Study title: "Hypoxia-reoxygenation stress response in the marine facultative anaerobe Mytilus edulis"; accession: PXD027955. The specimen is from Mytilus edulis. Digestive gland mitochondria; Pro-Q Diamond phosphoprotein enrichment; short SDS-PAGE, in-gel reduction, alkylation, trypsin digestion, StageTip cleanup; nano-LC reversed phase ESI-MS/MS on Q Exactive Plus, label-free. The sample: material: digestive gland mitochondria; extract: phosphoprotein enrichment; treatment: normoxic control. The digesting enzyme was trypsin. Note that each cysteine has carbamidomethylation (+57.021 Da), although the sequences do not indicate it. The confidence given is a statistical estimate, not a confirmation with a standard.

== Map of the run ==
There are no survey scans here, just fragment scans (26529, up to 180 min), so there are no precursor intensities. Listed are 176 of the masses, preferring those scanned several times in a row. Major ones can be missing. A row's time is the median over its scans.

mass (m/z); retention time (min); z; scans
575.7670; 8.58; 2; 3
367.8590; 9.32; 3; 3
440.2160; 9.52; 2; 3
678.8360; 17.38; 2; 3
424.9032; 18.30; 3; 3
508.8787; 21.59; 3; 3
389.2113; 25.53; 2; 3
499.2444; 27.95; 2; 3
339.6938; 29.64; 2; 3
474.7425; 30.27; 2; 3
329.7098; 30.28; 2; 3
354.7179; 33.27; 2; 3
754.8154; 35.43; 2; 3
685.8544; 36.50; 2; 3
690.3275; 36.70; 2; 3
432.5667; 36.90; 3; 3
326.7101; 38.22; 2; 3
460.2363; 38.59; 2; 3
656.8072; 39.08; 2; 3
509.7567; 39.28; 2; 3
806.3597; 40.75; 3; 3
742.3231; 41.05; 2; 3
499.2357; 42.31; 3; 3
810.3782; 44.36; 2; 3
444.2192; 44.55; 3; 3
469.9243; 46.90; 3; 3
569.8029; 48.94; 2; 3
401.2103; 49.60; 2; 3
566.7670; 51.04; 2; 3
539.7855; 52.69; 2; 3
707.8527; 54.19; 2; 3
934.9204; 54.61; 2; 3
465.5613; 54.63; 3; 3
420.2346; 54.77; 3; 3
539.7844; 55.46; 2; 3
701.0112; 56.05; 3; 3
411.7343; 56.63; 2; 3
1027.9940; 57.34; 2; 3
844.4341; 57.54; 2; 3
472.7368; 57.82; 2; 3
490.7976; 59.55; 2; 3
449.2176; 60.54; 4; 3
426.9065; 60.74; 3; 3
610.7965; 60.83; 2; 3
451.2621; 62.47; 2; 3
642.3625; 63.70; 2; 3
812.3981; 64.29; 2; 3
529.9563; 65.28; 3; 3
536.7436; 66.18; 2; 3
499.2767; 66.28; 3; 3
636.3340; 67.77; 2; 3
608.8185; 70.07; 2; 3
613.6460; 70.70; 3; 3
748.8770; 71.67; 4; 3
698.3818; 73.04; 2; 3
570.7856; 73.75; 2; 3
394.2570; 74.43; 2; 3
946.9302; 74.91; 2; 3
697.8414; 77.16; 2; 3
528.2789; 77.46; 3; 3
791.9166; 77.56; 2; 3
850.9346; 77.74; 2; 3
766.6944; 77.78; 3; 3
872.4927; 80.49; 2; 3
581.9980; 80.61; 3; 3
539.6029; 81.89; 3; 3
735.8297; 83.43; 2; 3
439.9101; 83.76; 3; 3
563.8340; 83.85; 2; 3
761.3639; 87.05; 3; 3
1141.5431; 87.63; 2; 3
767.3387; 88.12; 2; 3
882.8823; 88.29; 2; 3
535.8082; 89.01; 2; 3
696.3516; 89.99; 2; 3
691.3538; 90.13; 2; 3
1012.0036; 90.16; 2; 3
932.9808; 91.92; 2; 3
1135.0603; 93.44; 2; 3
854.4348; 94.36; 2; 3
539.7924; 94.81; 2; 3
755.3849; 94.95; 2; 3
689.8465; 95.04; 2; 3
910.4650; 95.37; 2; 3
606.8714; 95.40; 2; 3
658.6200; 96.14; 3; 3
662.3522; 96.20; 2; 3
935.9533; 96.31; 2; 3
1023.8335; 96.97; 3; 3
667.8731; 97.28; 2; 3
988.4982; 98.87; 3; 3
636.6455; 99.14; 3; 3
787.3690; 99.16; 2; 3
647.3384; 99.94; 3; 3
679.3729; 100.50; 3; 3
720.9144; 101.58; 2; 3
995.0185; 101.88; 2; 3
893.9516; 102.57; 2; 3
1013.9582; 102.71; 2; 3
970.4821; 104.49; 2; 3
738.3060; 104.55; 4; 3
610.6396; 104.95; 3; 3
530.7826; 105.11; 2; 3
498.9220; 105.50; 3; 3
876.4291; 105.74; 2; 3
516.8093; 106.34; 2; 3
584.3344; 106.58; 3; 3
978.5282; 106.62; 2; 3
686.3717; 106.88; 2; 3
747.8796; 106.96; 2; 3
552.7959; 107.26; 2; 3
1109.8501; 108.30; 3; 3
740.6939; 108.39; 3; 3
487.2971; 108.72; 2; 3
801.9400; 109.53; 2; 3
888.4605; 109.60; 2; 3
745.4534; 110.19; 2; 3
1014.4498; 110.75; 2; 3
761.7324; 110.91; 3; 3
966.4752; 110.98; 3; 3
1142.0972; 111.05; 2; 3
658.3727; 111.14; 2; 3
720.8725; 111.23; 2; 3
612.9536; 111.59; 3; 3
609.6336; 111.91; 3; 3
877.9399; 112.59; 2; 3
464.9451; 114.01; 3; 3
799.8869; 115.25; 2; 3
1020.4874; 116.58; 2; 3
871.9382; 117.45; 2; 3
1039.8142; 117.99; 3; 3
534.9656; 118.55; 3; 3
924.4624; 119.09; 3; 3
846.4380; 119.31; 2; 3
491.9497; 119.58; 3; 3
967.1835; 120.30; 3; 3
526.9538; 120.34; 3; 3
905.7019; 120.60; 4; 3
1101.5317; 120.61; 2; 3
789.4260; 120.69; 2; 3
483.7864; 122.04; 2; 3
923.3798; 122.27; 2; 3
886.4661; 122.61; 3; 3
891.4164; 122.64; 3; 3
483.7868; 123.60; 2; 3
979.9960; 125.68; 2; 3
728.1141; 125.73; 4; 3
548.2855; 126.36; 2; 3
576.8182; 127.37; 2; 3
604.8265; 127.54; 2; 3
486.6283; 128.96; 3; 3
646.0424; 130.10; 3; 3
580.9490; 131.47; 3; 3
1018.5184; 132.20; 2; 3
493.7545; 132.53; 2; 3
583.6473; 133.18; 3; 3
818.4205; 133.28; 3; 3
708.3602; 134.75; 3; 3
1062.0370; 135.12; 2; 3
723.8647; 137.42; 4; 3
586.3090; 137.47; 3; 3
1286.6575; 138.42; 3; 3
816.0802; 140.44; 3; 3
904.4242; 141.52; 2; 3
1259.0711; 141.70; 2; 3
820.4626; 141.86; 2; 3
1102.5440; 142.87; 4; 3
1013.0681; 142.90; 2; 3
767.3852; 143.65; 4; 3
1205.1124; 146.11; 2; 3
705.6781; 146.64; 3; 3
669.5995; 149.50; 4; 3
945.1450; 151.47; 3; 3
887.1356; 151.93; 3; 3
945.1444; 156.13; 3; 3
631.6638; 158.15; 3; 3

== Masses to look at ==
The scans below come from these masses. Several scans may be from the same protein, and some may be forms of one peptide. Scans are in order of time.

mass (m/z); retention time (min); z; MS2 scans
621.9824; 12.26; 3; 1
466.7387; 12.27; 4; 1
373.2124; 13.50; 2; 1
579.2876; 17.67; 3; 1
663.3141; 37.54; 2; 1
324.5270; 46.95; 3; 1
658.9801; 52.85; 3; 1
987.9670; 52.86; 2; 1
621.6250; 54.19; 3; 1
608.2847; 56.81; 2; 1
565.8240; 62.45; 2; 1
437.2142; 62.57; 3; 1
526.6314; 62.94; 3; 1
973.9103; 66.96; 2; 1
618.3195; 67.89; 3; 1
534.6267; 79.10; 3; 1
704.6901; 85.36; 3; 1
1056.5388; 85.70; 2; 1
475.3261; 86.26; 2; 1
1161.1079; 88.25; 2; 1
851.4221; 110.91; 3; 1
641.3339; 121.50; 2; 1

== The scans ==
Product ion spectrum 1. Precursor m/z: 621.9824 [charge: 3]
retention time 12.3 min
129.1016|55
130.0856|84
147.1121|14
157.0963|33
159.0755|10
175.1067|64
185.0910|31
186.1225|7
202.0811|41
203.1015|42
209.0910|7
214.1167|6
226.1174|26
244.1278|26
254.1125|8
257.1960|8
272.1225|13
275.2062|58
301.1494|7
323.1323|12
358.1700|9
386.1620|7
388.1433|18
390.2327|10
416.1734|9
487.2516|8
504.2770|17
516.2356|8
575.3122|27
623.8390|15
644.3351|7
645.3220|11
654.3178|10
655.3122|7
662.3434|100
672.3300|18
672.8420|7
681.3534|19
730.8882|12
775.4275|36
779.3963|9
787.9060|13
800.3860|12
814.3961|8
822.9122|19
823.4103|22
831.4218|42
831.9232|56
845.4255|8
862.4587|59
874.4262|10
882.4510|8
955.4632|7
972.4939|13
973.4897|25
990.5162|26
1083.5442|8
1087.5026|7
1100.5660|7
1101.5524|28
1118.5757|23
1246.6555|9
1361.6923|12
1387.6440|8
What it could be:
1. TTSNVDKQQSLSANDKK, probability 0.99
Protein: DLG1 (MEDL_20733, A0A8S3RHZ5)
Fragment matches: {"129.1016": "y1-H2O", "130.0856": "y1-NH3", "147.1121": "y1", "159.0755": "internal-SA", "175.1067": "a2", "185.0910": "b2-H2O", "186.1225": "internal-NV-CO", "202.0811": "internal-SN", "203.1015": "b2", "214.1167": "internal-NV", "244.1278": "y4-NH3++", "257.1960": "y2-H2O", "272.1225": "b3-H2O", "275.2062": "y2", "301.1494": "internal-SNV", "358.1700": "internal-NDK", "386.1620": "b4-H2O", "388.1433": "internal-SAND", "390.2327": "y3", "416.1734": "internal-SNVD", "487.2516": "y4-NH3", "504.2770": "y4", "575.3122": "y5", "623.8390": "y11++", "644.3351": "y6-H2O", "645.3220": "b12++", "662.3434": "y6", "672.8420": "y12-NH3++", "681.3534": "y12++", "730.8882": "y13++", "775.4275": "y7", "779.3963": "y14-NH3++", "787.9060": "y14++", "822.9122": "y15-NH3++", "823.4103": "y15-NH3++ M+1", "831.4218": "y15++", "831.9232": "y15++ M+1", "845.4255": "y8-NH3", "862.4587": "y8", "874.4262": "b8", "973.4897": "y9-NH3", "990.5162": "y9", "1100.5660": "y10-H2O", "1101.5524": "y10-NH3", "1118.5757": "y10", "1361.6923": "y12"}

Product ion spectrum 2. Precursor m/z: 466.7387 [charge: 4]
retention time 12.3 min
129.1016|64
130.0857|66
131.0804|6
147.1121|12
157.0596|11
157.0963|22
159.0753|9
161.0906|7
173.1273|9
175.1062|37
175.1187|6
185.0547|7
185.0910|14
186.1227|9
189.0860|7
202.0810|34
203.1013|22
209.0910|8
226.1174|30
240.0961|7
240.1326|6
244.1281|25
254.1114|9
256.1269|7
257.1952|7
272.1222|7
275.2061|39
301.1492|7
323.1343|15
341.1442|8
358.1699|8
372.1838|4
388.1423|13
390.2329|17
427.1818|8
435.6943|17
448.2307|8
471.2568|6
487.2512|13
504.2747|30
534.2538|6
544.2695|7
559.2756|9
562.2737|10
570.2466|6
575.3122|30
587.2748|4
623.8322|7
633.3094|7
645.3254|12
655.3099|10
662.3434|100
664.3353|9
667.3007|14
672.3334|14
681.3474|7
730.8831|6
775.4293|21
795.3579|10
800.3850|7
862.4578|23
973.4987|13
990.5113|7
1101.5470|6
The same neutral mass as scan 1, at another charge and at about the same time. Shared peaks include that scan's y5, y6, y7, y8, y9, y11++, y12++ and y13++.
What it could be:
1. TTSNVDKQQSLSANDKK, probability 0.99
Protein: DLG1 (MEDL_20733, A0A8S3RHZ5)
Fragment matches: {"129.1016": "y1-H2O", "130.0857": "y1-NH3", "131.0804": "internal-SA-CO", "147.1121": "y1", "159.0753": "internal-SA", "161.0906": "internal-TS-CO", "175.1062": "a2", "185.0910": "b2-H2O", "189.0860": "internal-TS", "202.0810": "internal-SN", "203.1013": "b2", "244.1281": "y4-NH3++", "257.1952": "y2-H2O", "272.1222": "b3-H2O", "275.2061": "y2", "301.1492": "internal-SNV", "358.1699": "internal-NDK", "372.1838": "internal-DKQ", "388.1423": "internal-SAND", "390.2329": "y3", "471.2568": "internal-VDKQ", "487.2512": "y4-NH3", "504.2747": "y4", "575.3122": "y5", "623.8322": "y11++", "662.3434": "y6", "681.3474": "y12++", "730.8831": "y13++", "775.4293": "y7", "862.4578": "y8", "973.4987": "y9-NH3", "990.5113": "y9", "1101.5470": "y10-NH3"}

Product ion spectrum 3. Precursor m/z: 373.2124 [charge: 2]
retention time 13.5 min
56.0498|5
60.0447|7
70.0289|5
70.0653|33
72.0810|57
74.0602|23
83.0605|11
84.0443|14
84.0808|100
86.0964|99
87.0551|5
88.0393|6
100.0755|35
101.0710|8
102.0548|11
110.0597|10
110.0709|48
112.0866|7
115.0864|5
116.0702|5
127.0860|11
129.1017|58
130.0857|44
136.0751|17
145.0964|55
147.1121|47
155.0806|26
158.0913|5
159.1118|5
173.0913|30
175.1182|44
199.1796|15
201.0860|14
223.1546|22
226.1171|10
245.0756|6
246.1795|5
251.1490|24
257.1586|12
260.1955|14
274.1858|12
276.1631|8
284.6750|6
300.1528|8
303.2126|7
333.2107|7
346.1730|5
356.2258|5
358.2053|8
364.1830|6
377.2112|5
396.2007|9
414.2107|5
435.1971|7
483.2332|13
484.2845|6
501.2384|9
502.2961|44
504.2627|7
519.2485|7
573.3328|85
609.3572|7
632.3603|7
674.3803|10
What it could be:
1. ATAEVVR, probability 0.98
Protein: DLG1 (MEDL_20733, A0A8S3RHZ5)
Fragment matches: {"72.0810": "imm(V)", "74.0602": "imm(T)", "84.0443": "imm(E-H2O)", "102.0548": "imm(E)", "112.0866": "imm(R-NH3)", "145.0964": "a2", "155.0806": "b2-H2O", "158.0913": "y1-NH3", "173.0913": "b2", "175.1182": "y1", "226.1171": "b3-H2O", "257.1586": "y2-NH3", "274.1858": "y2", "300.1528": "internal-AEV", "356.2258": "y3-NH3", "484.2845": "y4-H2O", "502.2961": "y4", "573.3328": "y5", "674.3803": "y6"}

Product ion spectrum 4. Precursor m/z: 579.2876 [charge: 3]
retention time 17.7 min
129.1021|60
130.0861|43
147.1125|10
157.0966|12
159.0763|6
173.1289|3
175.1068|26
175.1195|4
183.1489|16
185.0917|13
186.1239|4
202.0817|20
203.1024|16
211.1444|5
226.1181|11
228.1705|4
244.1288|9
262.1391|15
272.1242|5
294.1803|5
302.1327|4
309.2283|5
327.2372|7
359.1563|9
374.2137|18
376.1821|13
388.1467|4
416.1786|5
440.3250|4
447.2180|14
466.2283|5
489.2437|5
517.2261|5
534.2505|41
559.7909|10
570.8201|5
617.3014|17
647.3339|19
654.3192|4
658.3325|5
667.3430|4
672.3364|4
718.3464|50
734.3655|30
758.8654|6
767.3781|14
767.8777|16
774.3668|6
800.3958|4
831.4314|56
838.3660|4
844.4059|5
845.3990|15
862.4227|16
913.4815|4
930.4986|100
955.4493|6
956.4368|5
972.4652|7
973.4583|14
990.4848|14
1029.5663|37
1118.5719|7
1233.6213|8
Relative to scan 1, this peptide measures about 128.08 Da lighter. Shared peaks include scan 1's b2 and y1. Moved by the same mass: scan 1's y4 to 376.1821 (y3 here), y5 to 447.2180 (y4 here), y6 to 534.2505 (y5 here), y7 to 647.3339 (y6 here), y8 to 734.3655 (y7 here).
What it could be:
1. TTSNVDKQQSLSANDK, probability 0.99
Protein: DLG1 (MEDL_20733, A0A8S3RHZ5)
Fragment matches: {"129.1021": "y1-H2O", "130.0861": "y1-NH3", "147.1125": "y1", "159.0763": "internal-SA", "175.1068": "a2", "185.0917": "b2-H2O", "202.0817": "internal-SN", "203.1024": "b2", "244.1288": "y2-H2O", "262.1391": "y2", "272.1242": "b3-H2O", "359.1563": "y3-NH3", "376.1821": "y3", "388.1467": "internal-SAND", "416.1786": "internal-SNVD", "447.2180": "y4", "517.2261": "y5-NH3", "534.2505": "y5", "559.7909": "y10++", "617.3014": "y11++", "647.3339": "y6", "658.3325": "y12-NH3++", "734.3655": "y7", "758.8654": "y14-NH3++", "767.3781": "y14++", "767.8777": "y14++ M+1", "844.4059": "y8-H2O", "845.3990": "y8-NH3", "862.4227": "y8", "972.4652": "y9-H2O", "973.4583": "y9-NH3", "990.4848": "y9", "1118.5719": "y10"}

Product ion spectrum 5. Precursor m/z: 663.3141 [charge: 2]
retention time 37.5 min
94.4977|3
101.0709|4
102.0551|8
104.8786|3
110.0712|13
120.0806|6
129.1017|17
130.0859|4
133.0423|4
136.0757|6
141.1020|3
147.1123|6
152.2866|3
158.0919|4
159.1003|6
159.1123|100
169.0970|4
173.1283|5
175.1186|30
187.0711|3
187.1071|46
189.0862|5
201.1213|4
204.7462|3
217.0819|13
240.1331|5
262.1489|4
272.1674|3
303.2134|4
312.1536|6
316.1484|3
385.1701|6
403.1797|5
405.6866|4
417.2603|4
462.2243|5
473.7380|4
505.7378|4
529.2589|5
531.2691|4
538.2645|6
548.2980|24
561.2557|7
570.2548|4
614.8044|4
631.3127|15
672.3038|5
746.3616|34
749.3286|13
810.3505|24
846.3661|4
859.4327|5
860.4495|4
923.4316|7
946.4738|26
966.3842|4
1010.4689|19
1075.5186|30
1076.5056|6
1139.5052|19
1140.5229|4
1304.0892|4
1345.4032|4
What it could be:
1. SVESIM(ox)DMNKR, probability 0.99
Protein: DLG1 (MEDL_20733, A0A8S3RHZ5)
Fragment matches: {"102.0551": "imm(E)", "158.0919": "y1-NH3", "159.1123": "a2", "169.0970": "b2-H2O", "173.1283": "internal-SI-CO", "175.1186": "y1", "187.1071": "b2", "189.0862": "internal-ES-CO", "201.1213": "internal-SI", "217.0819": "internal-ES", "303.2134": "y2", "316.1484": "b3", "385.1701": "b4-H2O", "403.1797": "b4", "405.6866": "y6++", "417.2603": "y3", "462.2243": "y7++", "473.7380": "y8-CH4SO++", "505.7378": "y8++", "531.2691": "y4-NH3", "538.2645": "y9-CH4SO++", "548.2980": "y4", "561.2557": "y9-H2O++", "570.2548": "y9++", "631.3127": "parent-CH4SO++", "746.3616": "y6-CH4SO", "810.3505": "y6", "923.4316": "y7", "946.4738": "y8-CH4SO", "1010.4689": "y8", "1075.5186": "y9-CH4SO", "1139.5052": "y9"}

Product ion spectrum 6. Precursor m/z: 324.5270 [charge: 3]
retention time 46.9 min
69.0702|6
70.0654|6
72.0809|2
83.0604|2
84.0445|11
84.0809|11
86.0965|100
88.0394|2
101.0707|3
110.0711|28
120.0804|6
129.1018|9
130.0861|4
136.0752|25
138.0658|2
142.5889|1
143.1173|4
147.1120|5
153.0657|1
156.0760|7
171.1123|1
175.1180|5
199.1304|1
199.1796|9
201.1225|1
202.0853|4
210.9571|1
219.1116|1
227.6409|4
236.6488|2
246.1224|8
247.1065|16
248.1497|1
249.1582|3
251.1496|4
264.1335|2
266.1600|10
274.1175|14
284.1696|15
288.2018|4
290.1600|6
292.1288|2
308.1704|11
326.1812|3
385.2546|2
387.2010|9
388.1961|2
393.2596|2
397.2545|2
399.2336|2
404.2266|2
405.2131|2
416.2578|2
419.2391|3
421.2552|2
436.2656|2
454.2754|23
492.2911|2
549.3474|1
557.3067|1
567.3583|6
What it could be:
1. QYLIGLHK, probability 0.99
Protein: Calcium uniporter protein (MEDL_48764, A0A8S3TRA9)
Fragment matches: {"84.0445": "imm(Q-NH3)", "84.0809": "imm(K-NH3)", "86.0965": "imm(L/I)", "101.0707": "a1", "110.0711": "imm(H)", "129.1018": "y1-H2O", "130.0861": "y1-NH3", "136.0752": "imm(Y)", "142.5889": "y2++", "143.1173": "internal-IG-CO", "147.1120": "y1", "171.1123": "internal-IG", "199.1304": "y3++", "227.6409": "y4++", "251.1496": "internal-LH", "264.1335": "a2", "266.1600": "y2-H2O", "274.1175": "b2-H2O", "284.1696": "y2", "292.1288": "b2", "308.1704": "internal-GLH", "387.2010": "b3-H2O", "397.2545": "y3", "404.2266": "b7-H2O++", "405.2131": "b3", "421.2552": "internal-IGLH", "436.2656": "y4-H2O", "454.2754": "y4", "557.3067": "b5-H2O", "567.3583": "y5"}

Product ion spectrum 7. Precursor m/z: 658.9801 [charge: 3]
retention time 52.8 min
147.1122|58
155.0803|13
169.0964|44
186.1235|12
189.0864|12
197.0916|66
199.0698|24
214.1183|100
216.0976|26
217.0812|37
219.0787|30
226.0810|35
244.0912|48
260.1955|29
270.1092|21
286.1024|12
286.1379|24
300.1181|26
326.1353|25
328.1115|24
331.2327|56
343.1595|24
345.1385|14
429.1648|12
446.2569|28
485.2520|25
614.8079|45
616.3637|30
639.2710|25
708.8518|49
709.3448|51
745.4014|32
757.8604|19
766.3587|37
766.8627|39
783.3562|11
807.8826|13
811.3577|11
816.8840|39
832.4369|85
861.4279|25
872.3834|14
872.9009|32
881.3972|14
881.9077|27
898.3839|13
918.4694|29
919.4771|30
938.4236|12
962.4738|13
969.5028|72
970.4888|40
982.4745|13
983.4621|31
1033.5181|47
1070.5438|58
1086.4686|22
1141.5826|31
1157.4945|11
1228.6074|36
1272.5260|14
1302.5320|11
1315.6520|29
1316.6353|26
What it could be:
1. VNETDTSSATHSEAVDALK, probability 0.99
Protein: DLG1 (MEDL_20733, A0A8S3RHZ5)
Fragment matches: {"147.1122": "y1", "186.1235": "a2", "189.0864": "internal-TS", "197.0916": "b2-NH3", "199.0698": "internal-TD-H2O", "214.1183": "b2", "216.0976": "internal-NE-CO", "217.0812": "internal-TD", "226.0810": "internal-NE-H2O", "244.0912": "internal-NE", "260.1955": "y2", "286.1379": "internal-AVD", "326.1353": "b3-NH3", "331.2327": "y3", "343.1595": "b3", "345.1385": "internal-NET", "446.2569": "y4", "485.2520": "y9++", "614.8079": "y12++", "616.3637": "y6", "708.8518": "y14++", "745.4014": "y7", "757.8604": "y15-NH3++", "766.3587": "y15++", "766.8627": "y15++ M+1", "807.8826": "y16-H2O++", "816.8840": "y16++", "832.4369": "y8", "872.9009": "y17-NH3++", "881.3972": "y17++", "938.4236": "y18++", "969.5028": "y9", "1070.5438": "y10", "1141.5826": "y11", "1228.6074": "y12", "1315.6520": "y13"}

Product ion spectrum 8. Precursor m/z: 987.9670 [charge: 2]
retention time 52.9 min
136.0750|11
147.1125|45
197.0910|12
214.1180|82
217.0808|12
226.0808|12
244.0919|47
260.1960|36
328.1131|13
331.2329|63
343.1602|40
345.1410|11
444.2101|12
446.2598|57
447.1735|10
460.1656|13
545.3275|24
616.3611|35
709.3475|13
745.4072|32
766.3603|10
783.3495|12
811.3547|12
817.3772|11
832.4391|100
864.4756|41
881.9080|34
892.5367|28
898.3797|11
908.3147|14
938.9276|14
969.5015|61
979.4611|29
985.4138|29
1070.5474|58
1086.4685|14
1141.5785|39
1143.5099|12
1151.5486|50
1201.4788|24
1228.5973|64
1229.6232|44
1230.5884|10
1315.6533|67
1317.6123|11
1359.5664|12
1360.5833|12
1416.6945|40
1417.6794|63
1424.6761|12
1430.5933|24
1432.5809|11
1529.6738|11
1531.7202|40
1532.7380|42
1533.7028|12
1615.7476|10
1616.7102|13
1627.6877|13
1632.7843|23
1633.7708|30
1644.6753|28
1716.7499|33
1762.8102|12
Same neutral mass as scan 7, in a different charge state and at about the same time. The peaks in common include scan 7's y7, y8, y9, y10, y11, y12, y13 and y15++.
What it could be:
1. VNETDTSSATHSEAVDALK, probability 0.99
Protein: DLG1 (MEDL_20733, A0A8S3RHZ5)
Fragment matches: {"147.1125": "y1", "197.0910": "b2-NH3", "214.1180": "b2", "217.0808": "internal-TD", "226.0808": "internal-NE-H2O", "244.0919": "internal-NE", "260.1960": "y2", "331.2329": "y3", "343.1602": "b3", "345.1410": "internal-NET", "444.2101": "b4", "446.2598": "y4", "447.1735": "internal-ETDT", "460.1656": "internal-NETD", "545.3275": "y5", "616.3611": "y6", "745.4072": "y7", "766.3603": "y15++", "832.4391": "y8", "969.5015": "y9", "979.4611": "parent-NH3++", "1070.5474": "y10", "1141.5785": "y11", "1228.5973": "y12", "1315.6533": "y13", "1359.5664": "b13", "1416.6945": "y14", "1430.5933": "b14", "1529.6738": "b15", "1531.7202": "y15", "1615.7476": "y16-NH3", "1627.6877": "b16-NH3", "1632.7843": "y16", "1644.6753": "b16"}

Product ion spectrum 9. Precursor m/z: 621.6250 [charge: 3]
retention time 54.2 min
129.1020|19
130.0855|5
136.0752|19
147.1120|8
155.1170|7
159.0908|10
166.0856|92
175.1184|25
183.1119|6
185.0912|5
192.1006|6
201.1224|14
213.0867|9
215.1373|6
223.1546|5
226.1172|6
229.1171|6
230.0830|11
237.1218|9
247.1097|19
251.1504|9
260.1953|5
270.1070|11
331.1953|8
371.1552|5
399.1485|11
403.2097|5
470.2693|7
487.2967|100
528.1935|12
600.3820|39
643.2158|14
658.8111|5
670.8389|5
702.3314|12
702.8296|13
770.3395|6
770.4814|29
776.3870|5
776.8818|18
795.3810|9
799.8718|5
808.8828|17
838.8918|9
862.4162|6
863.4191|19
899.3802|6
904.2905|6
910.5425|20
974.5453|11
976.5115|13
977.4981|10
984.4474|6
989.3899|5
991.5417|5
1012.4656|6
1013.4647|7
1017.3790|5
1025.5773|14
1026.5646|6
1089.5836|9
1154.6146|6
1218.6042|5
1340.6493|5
What it could be:
1. VM(ox)PDGEEDGM(ox)GIIPSKR, probability 0.99
Protein: DLG1 (MEDL_20733, A0A8S3RHZ5)
Fragment matches: {"175.1184": "y1", "183.1119": "b2-CH4SO", "247.1097": "b2", "270.1070": "internal-PDG", "399.1485": "internal-PDGE", "470.2693": "y4-NH3", "487.2967": "y4", "528.1935": "internal-PDGEE", "600.3820": "y5", "643.2158": "internal-PDGEED", "670.8389": "y13-CH4SO++", "702.8296": "y13++", "770.4814": "y7", "776.8818": "y15-CH4SO++", "799.8718": "y15-H2O++", "808.8828": "y15++", "910.5425": "y9-CH4SO", "974.5453": "y9", "1089.5836": "y10", "1154.6146": "y11-CH4SO", "1218.6042": "y11"}

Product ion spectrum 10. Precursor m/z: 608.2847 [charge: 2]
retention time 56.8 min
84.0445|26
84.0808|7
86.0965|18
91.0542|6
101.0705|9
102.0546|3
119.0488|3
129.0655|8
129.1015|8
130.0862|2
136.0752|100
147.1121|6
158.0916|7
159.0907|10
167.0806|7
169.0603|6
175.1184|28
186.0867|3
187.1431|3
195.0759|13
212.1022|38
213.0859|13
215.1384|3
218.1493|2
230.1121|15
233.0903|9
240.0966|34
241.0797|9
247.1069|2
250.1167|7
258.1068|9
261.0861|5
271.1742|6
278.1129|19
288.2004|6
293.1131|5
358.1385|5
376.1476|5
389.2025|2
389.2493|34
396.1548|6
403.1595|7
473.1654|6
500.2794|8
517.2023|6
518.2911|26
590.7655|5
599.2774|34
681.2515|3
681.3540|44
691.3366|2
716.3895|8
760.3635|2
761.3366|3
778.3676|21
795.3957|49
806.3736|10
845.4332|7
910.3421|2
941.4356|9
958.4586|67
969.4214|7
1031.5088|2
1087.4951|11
What it could be:
1. QEYNYETLR, probability 0.99
Protein: Calcium uniporter protein (MEDL_48764, A0A8S3TRA9)
Fragment matches: {"84.0445": "imm(E-H2O)", "86.0965": "imm(L/I)", "101.0705": "a1", "102.0546": "imm(E)", "136.0752": "imm(Y)", "158.0916": "y1-NH3", "175.1184": "y1", "187.1431": "internal-TL-CO", "215.1384": "internal-TL", "230.1121": "a2", "240.0966": "b2-H2O", "241.0797": "b2-NH3", "250.1167": "internal-YN-CO", "258.1068": "b2", "271.1742": "y2-NH3", "278.1129": "internal-YN", "288.2004": "y2", "293.1131": "internal-EY", "389.2493": "y3", "403.1595": "b3-H2O", "500.2794": "y4-H2O", "517.2023": "b4-H2O", "518.2911": "y4", "599.2774": "parent-H2O++", "681.2515": "b5-NH3", "681.3540": "y5", "778.3676": "y6-NH3", "795.3957": "y6", "941.4356": "y7-NH3", "958.4586": "y7", "1087.4951": "y8"}

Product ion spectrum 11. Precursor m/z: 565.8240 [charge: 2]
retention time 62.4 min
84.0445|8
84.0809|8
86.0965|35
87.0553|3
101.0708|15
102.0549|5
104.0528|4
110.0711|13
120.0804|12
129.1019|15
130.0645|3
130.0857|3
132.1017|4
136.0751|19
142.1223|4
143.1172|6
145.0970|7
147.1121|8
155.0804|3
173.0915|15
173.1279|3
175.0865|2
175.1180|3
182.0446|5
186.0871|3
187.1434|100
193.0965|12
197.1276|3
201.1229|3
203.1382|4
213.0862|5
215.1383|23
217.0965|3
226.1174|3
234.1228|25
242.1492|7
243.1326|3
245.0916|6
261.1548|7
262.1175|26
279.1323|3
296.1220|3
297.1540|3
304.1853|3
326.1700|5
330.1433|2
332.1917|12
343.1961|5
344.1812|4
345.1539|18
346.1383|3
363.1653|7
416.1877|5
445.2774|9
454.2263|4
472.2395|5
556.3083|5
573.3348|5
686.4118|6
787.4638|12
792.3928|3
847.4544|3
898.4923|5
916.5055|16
What it could be:
1. TLETLQIANK, probability 0.99
Protein: DLG1 (MEDL_20733, A0A8S3RHZ5)
Fragment matches: {"84.0445": "imm(E-H2O)", "84.0809": "imm(K-NH3)", "86.0965": "imm(L/I)", "87.0553": "imm(N)", "101.0708": "imm(Q)", "102.0549": "imm(E)", "129.1019": "y1-H2O", "130.0857": "y1-NH3", "147.1121": "y1", "186.0871": "internal-AN", "187.1434": "a2", "197.1276": "b2-H2O", "215.1383": "b2", "242.1492": "internal-LQ", "243.1326": "internal-LE", "261.1548": "y2", "326.1700": "b3-H2O", "332.1917": "y3", "343.1961": "internal-TLQ", "344.1812": "b3", "445.2774": "y4", "472.2395": "internal-ETLQ", "556.3083": "y5-NH3", "573.3348": "y5", "686.4118": "y6", "787.4638": "y7", "898.4923": "y8-H2O", "916.5055": "y8"}

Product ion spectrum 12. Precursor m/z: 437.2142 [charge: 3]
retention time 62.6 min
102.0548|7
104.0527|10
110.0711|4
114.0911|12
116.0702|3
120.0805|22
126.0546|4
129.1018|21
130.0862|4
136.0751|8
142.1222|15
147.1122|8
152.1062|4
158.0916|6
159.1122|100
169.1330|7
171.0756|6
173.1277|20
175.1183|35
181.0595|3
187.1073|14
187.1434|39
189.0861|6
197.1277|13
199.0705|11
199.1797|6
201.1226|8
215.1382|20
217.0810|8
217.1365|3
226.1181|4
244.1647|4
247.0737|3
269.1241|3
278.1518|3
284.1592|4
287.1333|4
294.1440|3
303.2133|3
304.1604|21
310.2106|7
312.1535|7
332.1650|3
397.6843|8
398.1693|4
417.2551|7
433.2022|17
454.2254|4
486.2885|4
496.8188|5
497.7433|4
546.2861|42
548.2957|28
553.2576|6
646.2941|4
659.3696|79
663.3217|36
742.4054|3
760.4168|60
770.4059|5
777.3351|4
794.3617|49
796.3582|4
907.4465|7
Compared with scan 5, the neutral mass is about 15.99 Da lighter. The peaks in common include scan 5's b2, y1, y2, y3 and y4. Shifted by that mass, divided by the ion's charge: that scan's y6 to 794.3617, y6++ to 397.6843, y7 to 907.4465, y7++ to 454.2254, y8++ to 497.7433.
What it could be:
1. SVESIMDMNKR, probability 0.99
Protein: DLG1 (MEDL_20733, A0A8S3RHZ5)
Fragment matches: {"102.0548": "imm(E)", "104.0527": "imm(M)", "158.0916": "y1-NH3", "159.1122": "a2", "175.1183": "y1", "187.1073": "b2", "303.2133": "y2", "332.1650": "y5++", "397.6843": "y6++", "417.2551": "y3", "454.2254": "y7++", "497.7433": "y8++", "548.2957": "y4", "553.2576": "y9-H2O++", "646.2941": "y5-NH3", "663.3217": "y5", "777.3351": "y6-NH3", "794.3617": "y6", "907.4465": "y7"}

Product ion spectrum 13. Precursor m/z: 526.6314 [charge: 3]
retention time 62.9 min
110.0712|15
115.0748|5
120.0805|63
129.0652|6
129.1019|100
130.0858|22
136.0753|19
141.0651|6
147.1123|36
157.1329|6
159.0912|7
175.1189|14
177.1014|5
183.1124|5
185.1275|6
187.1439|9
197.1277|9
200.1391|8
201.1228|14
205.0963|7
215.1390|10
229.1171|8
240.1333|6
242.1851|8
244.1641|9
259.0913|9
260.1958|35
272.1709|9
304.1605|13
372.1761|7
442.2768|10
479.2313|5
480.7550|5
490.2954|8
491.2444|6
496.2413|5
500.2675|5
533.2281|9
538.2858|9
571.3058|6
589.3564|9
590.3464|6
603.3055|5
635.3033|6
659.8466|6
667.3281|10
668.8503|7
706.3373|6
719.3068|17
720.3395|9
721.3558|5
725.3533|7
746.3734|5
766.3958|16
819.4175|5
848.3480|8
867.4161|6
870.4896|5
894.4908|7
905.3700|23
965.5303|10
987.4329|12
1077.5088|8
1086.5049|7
What it could be:
1. LKEEIAKVEYDIK, probability 0.99
Protein: Calcium uniporter protein (MEDL_48764, A0A8S3TRA9)
Fragment matches: {"129.1019": "y1-H2O", "130.0858": "y1-NH3", "136.0753": "imm(Y)", "147.1123": "y1", "242.1851": "b2", "260.1958": "y2", "372.1761": "internal-EEI", "500.2675": "b4", "538.2858": "y4", "659.8466": "b11++", "667.3281": "y5", "668.8503": "y11++", "766.3958": "y6", "894.4908": "y7", "965.5303": "y8"}

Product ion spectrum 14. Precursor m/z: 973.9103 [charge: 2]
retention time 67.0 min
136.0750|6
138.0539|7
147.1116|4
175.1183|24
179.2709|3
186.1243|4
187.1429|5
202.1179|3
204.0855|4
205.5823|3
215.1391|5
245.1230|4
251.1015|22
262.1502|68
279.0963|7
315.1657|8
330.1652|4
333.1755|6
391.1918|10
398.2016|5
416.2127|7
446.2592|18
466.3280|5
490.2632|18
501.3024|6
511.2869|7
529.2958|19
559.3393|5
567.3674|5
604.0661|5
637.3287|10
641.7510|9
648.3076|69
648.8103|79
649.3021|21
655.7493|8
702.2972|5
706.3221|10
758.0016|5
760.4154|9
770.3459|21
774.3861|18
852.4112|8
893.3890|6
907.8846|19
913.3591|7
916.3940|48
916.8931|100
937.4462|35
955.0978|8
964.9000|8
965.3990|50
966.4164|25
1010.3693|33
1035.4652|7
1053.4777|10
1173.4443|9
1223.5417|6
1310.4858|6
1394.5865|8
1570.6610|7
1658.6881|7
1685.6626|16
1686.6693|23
What it could be:
1. DYEEDSRDYHFVESR, probability 0.99
Protein: DLG1 (MEDL_20733, A0A8S3RHZ5)
Fragment matches: {"136.0750": "imm(Y)", "175.1183": "y1", "245.1230": "y2-NH3", "251.1015": "a2", "262.1502": "y2", "279.0963": "b2", "391.1918": "y3", "490.2632": "y4", "637.3287": "y5", "648.3076": "y10++", "648.8103": "y10++ M+1", "655.7493": "b10++", "770.3459": "y12++", "774.3861": "y6", "907.8846": "y14-NH3++", "916.3940": "y14++", "916.8931": "y14++ M+1", "937.4462": "y7", "964.9000": "parent-H2O++", "965.3990": "parent-NH3++", "1010.3693": "b8", "1310.4858": "b10", "1685.6626": "b13", "1686.6693": "b13 M+1"}

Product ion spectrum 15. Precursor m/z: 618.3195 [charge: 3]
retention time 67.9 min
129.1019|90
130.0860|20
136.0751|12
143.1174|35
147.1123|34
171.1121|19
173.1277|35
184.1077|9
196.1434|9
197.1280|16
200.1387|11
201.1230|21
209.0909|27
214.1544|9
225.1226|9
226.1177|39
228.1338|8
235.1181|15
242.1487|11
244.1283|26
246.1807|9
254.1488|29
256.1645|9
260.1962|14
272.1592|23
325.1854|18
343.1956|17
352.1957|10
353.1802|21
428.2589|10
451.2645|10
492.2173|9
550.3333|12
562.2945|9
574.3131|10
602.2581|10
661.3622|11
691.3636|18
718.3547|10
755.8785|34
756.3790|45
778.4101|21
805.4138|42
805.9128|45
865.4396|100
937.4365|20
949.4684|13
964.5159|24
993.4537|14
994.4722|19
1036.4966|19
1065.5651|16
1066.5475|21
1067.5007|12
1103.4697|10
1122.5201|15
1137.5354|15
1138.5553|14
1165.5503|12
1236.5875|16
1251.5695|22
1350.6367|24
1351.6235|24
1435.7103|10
What it could be:
1. DKVEYLRPYDEANLK, probability 0.99
Protein: proteasome endopeptidase complex (MEDL_21537, A0A8S3RG78)
Fragment matches: {"129.1019": "y1-H2O", "130.0860": "y1-NH3", "136.0751": "imm(Y)", "147.1123": "y1", "226.1177": "b2-H2O", "244.1283": "b2", "260.1962": "y2", "325.1854": "b3-H2O", "343.1956": "b3", "562.2945": "internal-EYLR", "574.3131": "y5", "691.3636": "y11++", "755.8785": "y12++", "756.3790": "y12++ M+1", "805.4138": "y13++", "805.9128": "y13++ M+1", "949.4684": "y8"}
Apparently also in the isolation window: GITVSSNMSIVK, charge 2, m/z 618.34; its peaks: b2 171.1121, y2 246.1807, b3 272.1592, y7 778.4101, y8 865.4396, y9 964.5159, y10 1065.5651

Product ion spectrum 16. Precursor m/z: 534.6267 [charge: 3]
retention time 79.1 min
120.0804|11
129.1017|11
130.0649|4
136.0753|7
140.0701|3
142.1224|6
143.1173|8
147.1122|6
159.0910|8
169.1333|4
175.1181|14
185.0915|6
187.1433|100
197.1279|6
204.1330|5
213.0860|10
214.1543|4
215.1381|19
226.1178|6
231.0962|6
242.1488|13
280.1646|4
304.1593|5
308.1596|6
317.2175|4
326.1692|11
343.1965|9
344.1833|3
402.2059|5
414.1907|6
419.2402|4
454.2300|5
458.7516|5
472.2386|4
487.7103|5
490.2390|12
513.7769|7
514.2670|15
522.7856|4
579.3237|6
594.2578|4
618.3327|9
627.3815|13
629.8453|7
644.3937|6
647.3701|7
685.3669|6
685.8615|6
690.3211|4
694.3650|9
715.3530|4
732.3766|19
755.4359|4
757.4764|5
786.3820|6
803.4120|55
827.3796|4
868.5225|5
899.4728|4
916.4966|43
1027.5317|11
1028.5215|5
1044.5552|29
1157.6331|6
Against scan 11, this peptide measures about 471.22 Da heavier. The peaks in common include that scan's b2 and b3. Shifted by that mass: scan 11's y1 to 618.3327 (y4 here), y2 to 732.3766 (y5 here), y3 to 803.4120 (y6 here), y4 to 916.4966 (y7 here), y5 to 1044.5552 (y8 here).
What it could be:
1. TLETLQIANKWER, probability 0.99
Protein: DLG1 (MEDL_20733, A0A8S3RHZ5)
Fragment matches: {"159.0910": "imm(W)", "175.1181": "y1", "187.1433": "a2", "197.1279": "b2-H2O", "213.0860": "internal-ET-H2O", "214.1543": "internal-LQ-CO", "215.1381": "b2", "231.0962": "internal-ET", "242.1488": "internal-LQ", "304.1593": "y2", "326.1692": "b3-H2O", "343.1965": "internal-TLQ", "344.1833": "b3", "402.2059": "y6++", "458.7516": "y7++", "472.2386": "internal-ETLQ", "490.2390": "y3", "513.7769": "y8-H2O++", "514.2670": "y8-NH3++", "522.7856": "y8++", "579.3237": "y9++", "618.3327": "y4", "629.8453": "y10++", "685.3669": "y11-H2O++", "694.3650": "y11++", "715.3530": "y5-NH3", "732.3766": "y5", "786.3820": "y6-NH3", "803.4120": "y6", "899.4728": "y7-NH3", "916.4966": "y7", "1027.5317": "y8-NH3", "1044.5552": "y8", "1157.6331": "y9"}

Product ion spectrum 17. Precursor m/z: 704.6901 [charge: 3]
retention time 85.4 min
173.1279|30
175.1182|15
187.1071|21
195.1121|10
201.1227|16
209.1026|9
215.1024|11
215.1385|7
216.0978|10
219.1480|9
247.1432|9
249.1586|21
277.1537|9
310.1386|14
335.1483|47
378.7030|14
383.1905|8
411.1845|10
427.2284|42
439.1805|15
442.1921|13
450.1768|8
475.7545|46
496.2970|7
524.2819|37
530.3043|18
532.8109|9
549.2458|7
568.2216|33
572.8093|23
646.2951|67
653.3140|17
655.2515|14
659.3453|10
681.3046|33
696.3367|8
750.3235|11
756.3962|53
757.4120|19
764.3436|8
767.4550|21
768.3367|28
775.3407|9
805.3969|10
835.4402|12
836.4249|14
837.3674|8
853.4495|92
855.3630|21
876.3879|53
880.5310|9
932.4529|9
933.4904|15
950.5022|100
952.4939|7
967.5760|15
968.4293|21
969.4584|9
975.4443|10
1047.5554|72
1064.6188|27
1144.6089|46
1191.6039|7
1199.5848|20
What it could be:
1. TVSPPDEELPPPPPELQNR, probability 0.99
Protein: DLG1 (MEDL_20733, A0A8S3RHZ5)
Fragment matches: {"173.1279": "a2", "175.1182": "y1", "187.1071": "internal-VS", "195.1121": "internal-PP", "201.1227": "b2", "310.1386": "internal-PPD", "378.7030": "y6++", "427.2284": "y7++", "439.1805": "internal-PPDE", "475.7545": "y8++", "524.2819": "y9++", "530.3043": "y4", "568.2216": "internal-PPDEE", "572.8093": "y10++", "659.3453": "y5", "681.3046": "internal-PPDEEL", "756.3962": "y6", "835.4402": "y7-H2O", "836.4249": "y7-NH3", "837.3674": "b8-H2O", "853.4495": "y7", "855.3630": "b8", "950.5022": "y8", "1047.5554": "y9", "1144.6089": "y10"}
Apparently also in the isolation window: YIGFSQPTNEVTEPVDCR, charge 3, m/z 704.66; its peaks: b2 277.1537, y2 335.1483, y3 450.1768, y4 549.2458, y5 646.2951, b6 696.3367, y6 775.3407, y7 876.3879

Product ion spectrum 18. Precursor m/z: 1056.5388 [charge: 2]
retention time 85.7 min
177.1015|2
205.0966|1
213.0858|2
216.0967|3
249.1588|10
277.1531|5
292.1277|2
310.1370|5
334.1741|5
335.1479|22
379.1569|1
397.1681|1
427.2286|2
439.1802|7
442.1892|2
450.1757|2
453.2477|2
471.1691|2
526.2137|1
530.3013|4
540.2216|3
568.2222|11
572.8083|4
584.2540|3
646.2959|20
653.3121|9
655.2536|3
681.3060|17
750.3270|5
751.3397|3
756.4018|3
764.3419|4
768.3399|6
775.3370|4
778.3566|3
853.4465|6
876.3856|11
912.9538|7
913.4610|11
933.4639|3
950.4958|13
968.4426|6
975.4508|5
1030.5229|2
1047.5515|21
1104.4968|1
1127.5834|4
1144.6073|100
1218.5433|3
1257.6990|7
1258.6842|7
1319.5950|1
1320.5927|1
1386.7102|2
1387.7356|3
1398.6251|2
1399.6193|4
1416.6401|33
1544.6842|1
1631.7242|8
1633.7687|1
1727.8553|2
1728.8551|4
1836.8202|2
Same neutral mass as scan 17, at another charge and at about the same time. Shared peaks include that scan's y4, y6, y7, y8, y9, y10 and y10++.
What it could be:
1. TVSPPDEELPPPPPELQNR, probability 0.99
Protein: DLG1 (MEDL_20733, A0A8S3RHZ5)
Fragment matches: {"213.0858": "internal-PD", "310.1370": "internal-PPD", "397.1681": "internal-SPPD", "439.1802": "internal-PPDE", "471.1691": "internal-PDEE", "530.3013": "y4", "568.2222": "internal-PPDEE", "572.8083": "y10++", "584.2540": "internal-PDEEL", "681.3060": "internal-PPDEEL", "756.4018": "y6", "853.4465": "y7", "912.9538": "y16++", "913.4610": "y16++ M+1", "933.4639": "y8-NH3", "950.4958": "y8", "968.4426": "b9", "1030.5229": "y9-NH3", "1047.5515": "y9", "1127.5834": "y10-NH3", "1144.6073": "y10", "1257.6990": "y11", "1386.7102": "y12", "1727.8553": "y15"}

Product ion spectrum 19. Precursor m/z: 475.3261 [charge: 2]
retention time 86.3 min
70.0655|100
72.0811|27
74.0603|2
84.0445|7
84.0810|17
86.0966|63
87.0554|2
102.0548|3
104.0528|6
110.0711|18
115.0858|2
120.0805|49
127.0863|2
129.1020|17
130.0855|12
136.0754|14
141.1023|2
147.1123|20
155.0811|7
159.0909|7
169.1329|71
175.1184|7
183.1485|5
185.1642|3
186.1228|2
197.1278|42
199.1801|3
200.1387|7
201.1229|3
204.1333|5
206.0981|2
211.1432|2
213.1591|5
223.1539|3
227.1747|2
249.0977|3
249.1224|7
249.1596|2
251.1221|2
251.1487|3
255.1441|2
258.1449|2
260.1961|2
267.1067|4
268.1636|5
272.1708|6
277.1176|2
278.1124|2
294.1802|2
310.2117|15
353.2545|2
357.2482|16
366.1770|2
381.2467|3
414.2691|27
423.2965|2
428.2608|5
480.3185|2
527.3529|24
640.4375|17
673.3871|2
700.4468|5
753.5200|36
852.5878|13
What it could be:
1. PVIILGPLK, probability 0.99
Protein: DLG1 (MEDL_20733, A0A8S3RHZ5)
Fragment matches: {"70.0655": "imm(P)", "72.0811": "imm(V)", "84.0810": "imm(K-NH3)", "86.0966": "imm(L/I)", "127.0863": "internal-GP-CO", "129.1020": "y1-H2O", "130.0855": "y1-NH3", "147.1123": "y1", "155.0811": "internal-GP", "169.1329": "a2", "183.1485": "internal-PL-CO", "185.1642": "internal-VI-CO", "197.1278": "b2", "199.1801": "internal-II-CO", "211.1432": "internal-PL", "213.1591": "internal-VI", "227.1747": "internal-II", "260.1961": "y2", "268.1636": "internal-LGP", "310.2117": "b3", "357.2482": "y3", "381.2467": "internal-ILGP", "414.2691": "y4", "423.2965": "b4", "527.3529": "y5", "640.4375": "y6", "753.5200": "y7", "852.5878": "y8"}

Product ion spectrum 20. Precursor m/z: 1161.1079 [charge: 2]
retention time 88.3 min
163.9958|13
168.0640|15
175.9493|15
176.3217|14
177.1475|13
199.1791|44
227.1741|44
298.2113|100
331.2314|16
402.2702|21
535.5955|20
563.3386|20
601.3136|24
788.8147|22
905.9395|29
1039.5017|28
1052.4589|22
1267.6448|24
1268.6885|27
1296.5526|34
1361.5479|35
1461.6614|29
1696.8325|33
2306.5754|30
What it could be:
1. LIAVNNSNLDNVTHEDAVAALK, probability 0.90
Protein: DLG1 (MEDL_20733, A0A8S3RHZ5)
Fragment matches: {"199.1791": "a2", "227.1741": "b2", "298.2113": "b3", "331.2314": "y3", "402.2702": "y4", "905.9395": "y17++", "1039.5017": "y20-NH3++", "1267.6448": "b12", "1696.8325": "y16"}

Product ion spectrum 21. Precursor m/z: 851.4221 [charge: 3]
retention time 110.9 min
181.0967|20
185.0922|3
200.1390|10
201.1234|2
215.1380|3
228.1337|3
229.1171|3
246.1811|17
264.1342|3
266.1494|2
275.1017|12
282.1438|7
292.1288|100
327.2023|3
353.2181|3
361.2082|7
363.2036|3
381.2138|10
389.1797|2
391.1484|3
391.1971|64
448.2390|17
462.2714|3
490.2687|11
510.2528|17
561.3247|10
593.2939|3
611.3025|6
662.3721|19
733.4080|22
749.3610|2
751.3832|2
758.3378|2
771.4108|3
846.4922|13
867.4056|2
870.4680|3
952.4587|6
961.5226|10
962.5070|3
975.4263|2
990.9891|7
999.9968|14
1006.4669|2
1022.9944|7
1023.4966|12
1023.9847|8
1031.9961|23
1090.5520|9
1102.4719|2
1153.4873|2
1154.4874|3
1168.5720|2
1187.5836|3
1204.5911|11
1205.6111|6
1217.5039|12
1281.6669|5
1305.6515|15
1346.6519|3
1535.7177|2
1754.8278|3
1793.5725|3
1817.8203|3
What it could be:
1. YQVVPPSVETM(ox)TNEDLATLSDVK, probability 0.99
Protein: Calcium uniporter protein (MEDL_48764, A0A8S3TRA9)
Fragment matches: {"185.0922": "internal-PS", "200.1390": "internal-QV-CO", "201.1234": "internal-LS", "215.1380": "internal-TL", "228.1337": "internal-QV", "229.1171": "internal-VE", "246.1811": "y2", "264.1342": "a2", "275.1017": "b2-NH3", "282.1438": "internal-PPS", "292.1288": "b2", "327.2023": "internal-QVV", "361.2082": "y3", "363.2036": "a3", "381.2138": "internal-VPPS", "391.1971": "b3", "448.2390": "y4", "462.2714": "a4", "490.2687": "b4", "510.2528": "internal-PPSVE", "561.3247": "y5", "611.3025": "internal-PPSVET", "662.3721": "y6", "733.4080": "y7", "846.4922": "y8", "870.4680": "b8", "961.5226": "y9", "999.9968": "y19-CH4SO++", "1022.9944": "y19-H2O++", "1023.4966": "y19-H2O++ M+1", "1031.9961": "y19++", "1090.5520": "y10", "1187.5836": "y11-NH3", "1305.6515": "y12", "1535.7177": "y14-H2O"}

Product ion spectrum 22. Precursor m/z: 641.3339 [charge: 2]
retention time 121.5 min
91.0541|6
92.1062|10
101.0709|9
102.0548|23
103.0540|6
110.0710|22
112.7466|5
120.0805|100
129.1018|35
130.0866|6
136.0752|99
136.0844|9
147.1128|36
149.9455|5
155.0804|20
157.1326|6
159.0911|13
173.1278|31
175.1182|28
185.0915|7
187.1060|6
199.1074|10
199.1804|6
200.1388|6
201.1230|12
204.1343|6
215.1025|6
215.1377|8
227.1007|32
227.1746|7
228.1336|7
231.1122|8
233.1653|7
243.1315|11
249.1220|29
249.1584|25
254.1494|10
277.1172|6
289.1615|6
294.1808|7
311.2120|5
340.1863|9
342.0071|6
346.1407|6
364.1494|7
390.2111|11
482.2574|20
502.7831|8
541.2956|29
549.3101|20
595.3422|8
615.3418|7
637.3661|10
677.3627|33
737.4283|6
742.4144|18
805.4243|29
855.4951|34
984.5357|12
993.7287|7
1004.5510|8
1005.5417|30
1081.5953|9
What it could be:
1. EFSLQQFLNR, probability 0.99
Protein: Protein tyrosine phosphatase domain-containing protein 1 (MEDL_5640, A0A8S3Q1V8)
Fragment matches: {"101.0709": "imm(Q)", "102.0548": "a1", "120.0805": "imm(F)", "175.1182": "y1", "249.1220": "a2", "277.1172": "b2", "289.1615": "y2", "346.1407": "b3-H2O", "364.1494": "b3", "549.3101": "y4", "677.3627": "y5", "805.4243": "y6", "1005.5417": "y8"}

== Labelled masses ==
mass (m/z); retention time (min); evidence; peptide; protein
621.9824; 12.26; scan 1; TTSNVDKQQSLSANDKK; DLG1 (A0A8S3RHZ5)
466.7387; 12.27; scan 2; TTSNVDKQQSLSANDKK; DLG1 (A0A8S3RHZ5)
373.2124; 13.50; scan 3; ATAEVVR; DLG1 (A0A8S3RHZ5)
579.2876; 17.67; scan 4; TTSNVDKQQSLSANDK; DLG1 (A0A8S3RHZ5)
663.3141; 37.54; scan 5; SVESIM(ox)DMNKR; DLG1 (A0A8S3RHZ5)
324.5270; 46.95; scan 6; QYLIGLHK; Calcium uniporter protein (A0A8S3TRA9)
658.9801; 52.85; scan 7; VNETDTSSATHSEAVDALK; DLG1 (A0A8S3RHZ5)
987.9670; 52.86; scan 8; VNETDTSSATHSEAVDALK; DLG1 (A0A8S3RHZ5)
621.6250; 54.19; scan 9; VM(ox)PDGEEDGM(ox)GIIPSKR; DLG1 (A0A8S3RHZ5)
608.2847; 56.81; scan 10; QEYNYETLR; Calcium uniporter protein (A0A8S3TRA9)
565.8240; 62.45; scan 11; TLETLQIANK; DLG1 (A0A8S3RHZ5)
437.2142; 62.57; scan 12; SVESIMDMNKR; DLG1 (A0A8S3RHZ5)
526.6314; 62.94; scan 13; LKEEIAKVEYDIK; Calcium uniporter protein (A0A8S3TRA9)
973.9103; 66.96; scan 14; DYEEDSRDYHFVESR; DLG1 (A0A8S3RHZ5)
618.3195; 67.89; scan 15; DKVEYLRPYDEANLK; proteasome endopeptidase complex (A0A8S3RG78)
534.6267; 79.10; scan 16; TLETLQIANKWER; DLG1 (A0A8S3RHZ5)
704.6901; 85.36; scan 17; TVSPPDEELPPPPPELQNR; DLG1 (A0A8S3RHZ5)
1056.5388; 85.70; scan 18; TVSPPDEELPPPPPELQNR; DLG1 (A0A8S3RHZ5)
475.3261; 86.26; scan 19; PVIILGPLK; DLG1 (A0A8S3RHZ5)
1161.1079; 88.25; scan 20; LIAVNNSNLDNVTHEDAVAALK; DLG1 (A0A8S3RHZ5)
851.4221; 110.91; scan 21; YQVVPPSVETM(ox)TNEDLATLSDVK; Calcium uniporter protein (A0A8S3TRA9)
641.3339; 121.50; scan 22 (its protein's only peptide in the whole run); EFSLQQFLNR; Protein tyrosine phosphatase domain-containing protein 1 (A0A8S3Q1V8) (rests on one peptide)

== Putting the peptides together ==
- Scans 1, 2, 3, 4, 5, 7, 8, 9, 11, 12, 14, 16, 17, 18, 19 and 20: 12 peptides of DLG1 (MEDL_20733, A0A8S3RHZ5). These scans cover residues 71-83, 97-115, 237-255, 329-357, 588-604, 623-639, 698-706, 734-748 and 816-826 of its 886 residues.
- Scans 6, 10, 13 and 21: 4 peptides of Calcium uniporter protein (MEDL_48764, A0A8S3TRA9). These scans cover residues 32-54, 161-169, 172-179 and 194-206 of its 227 residues.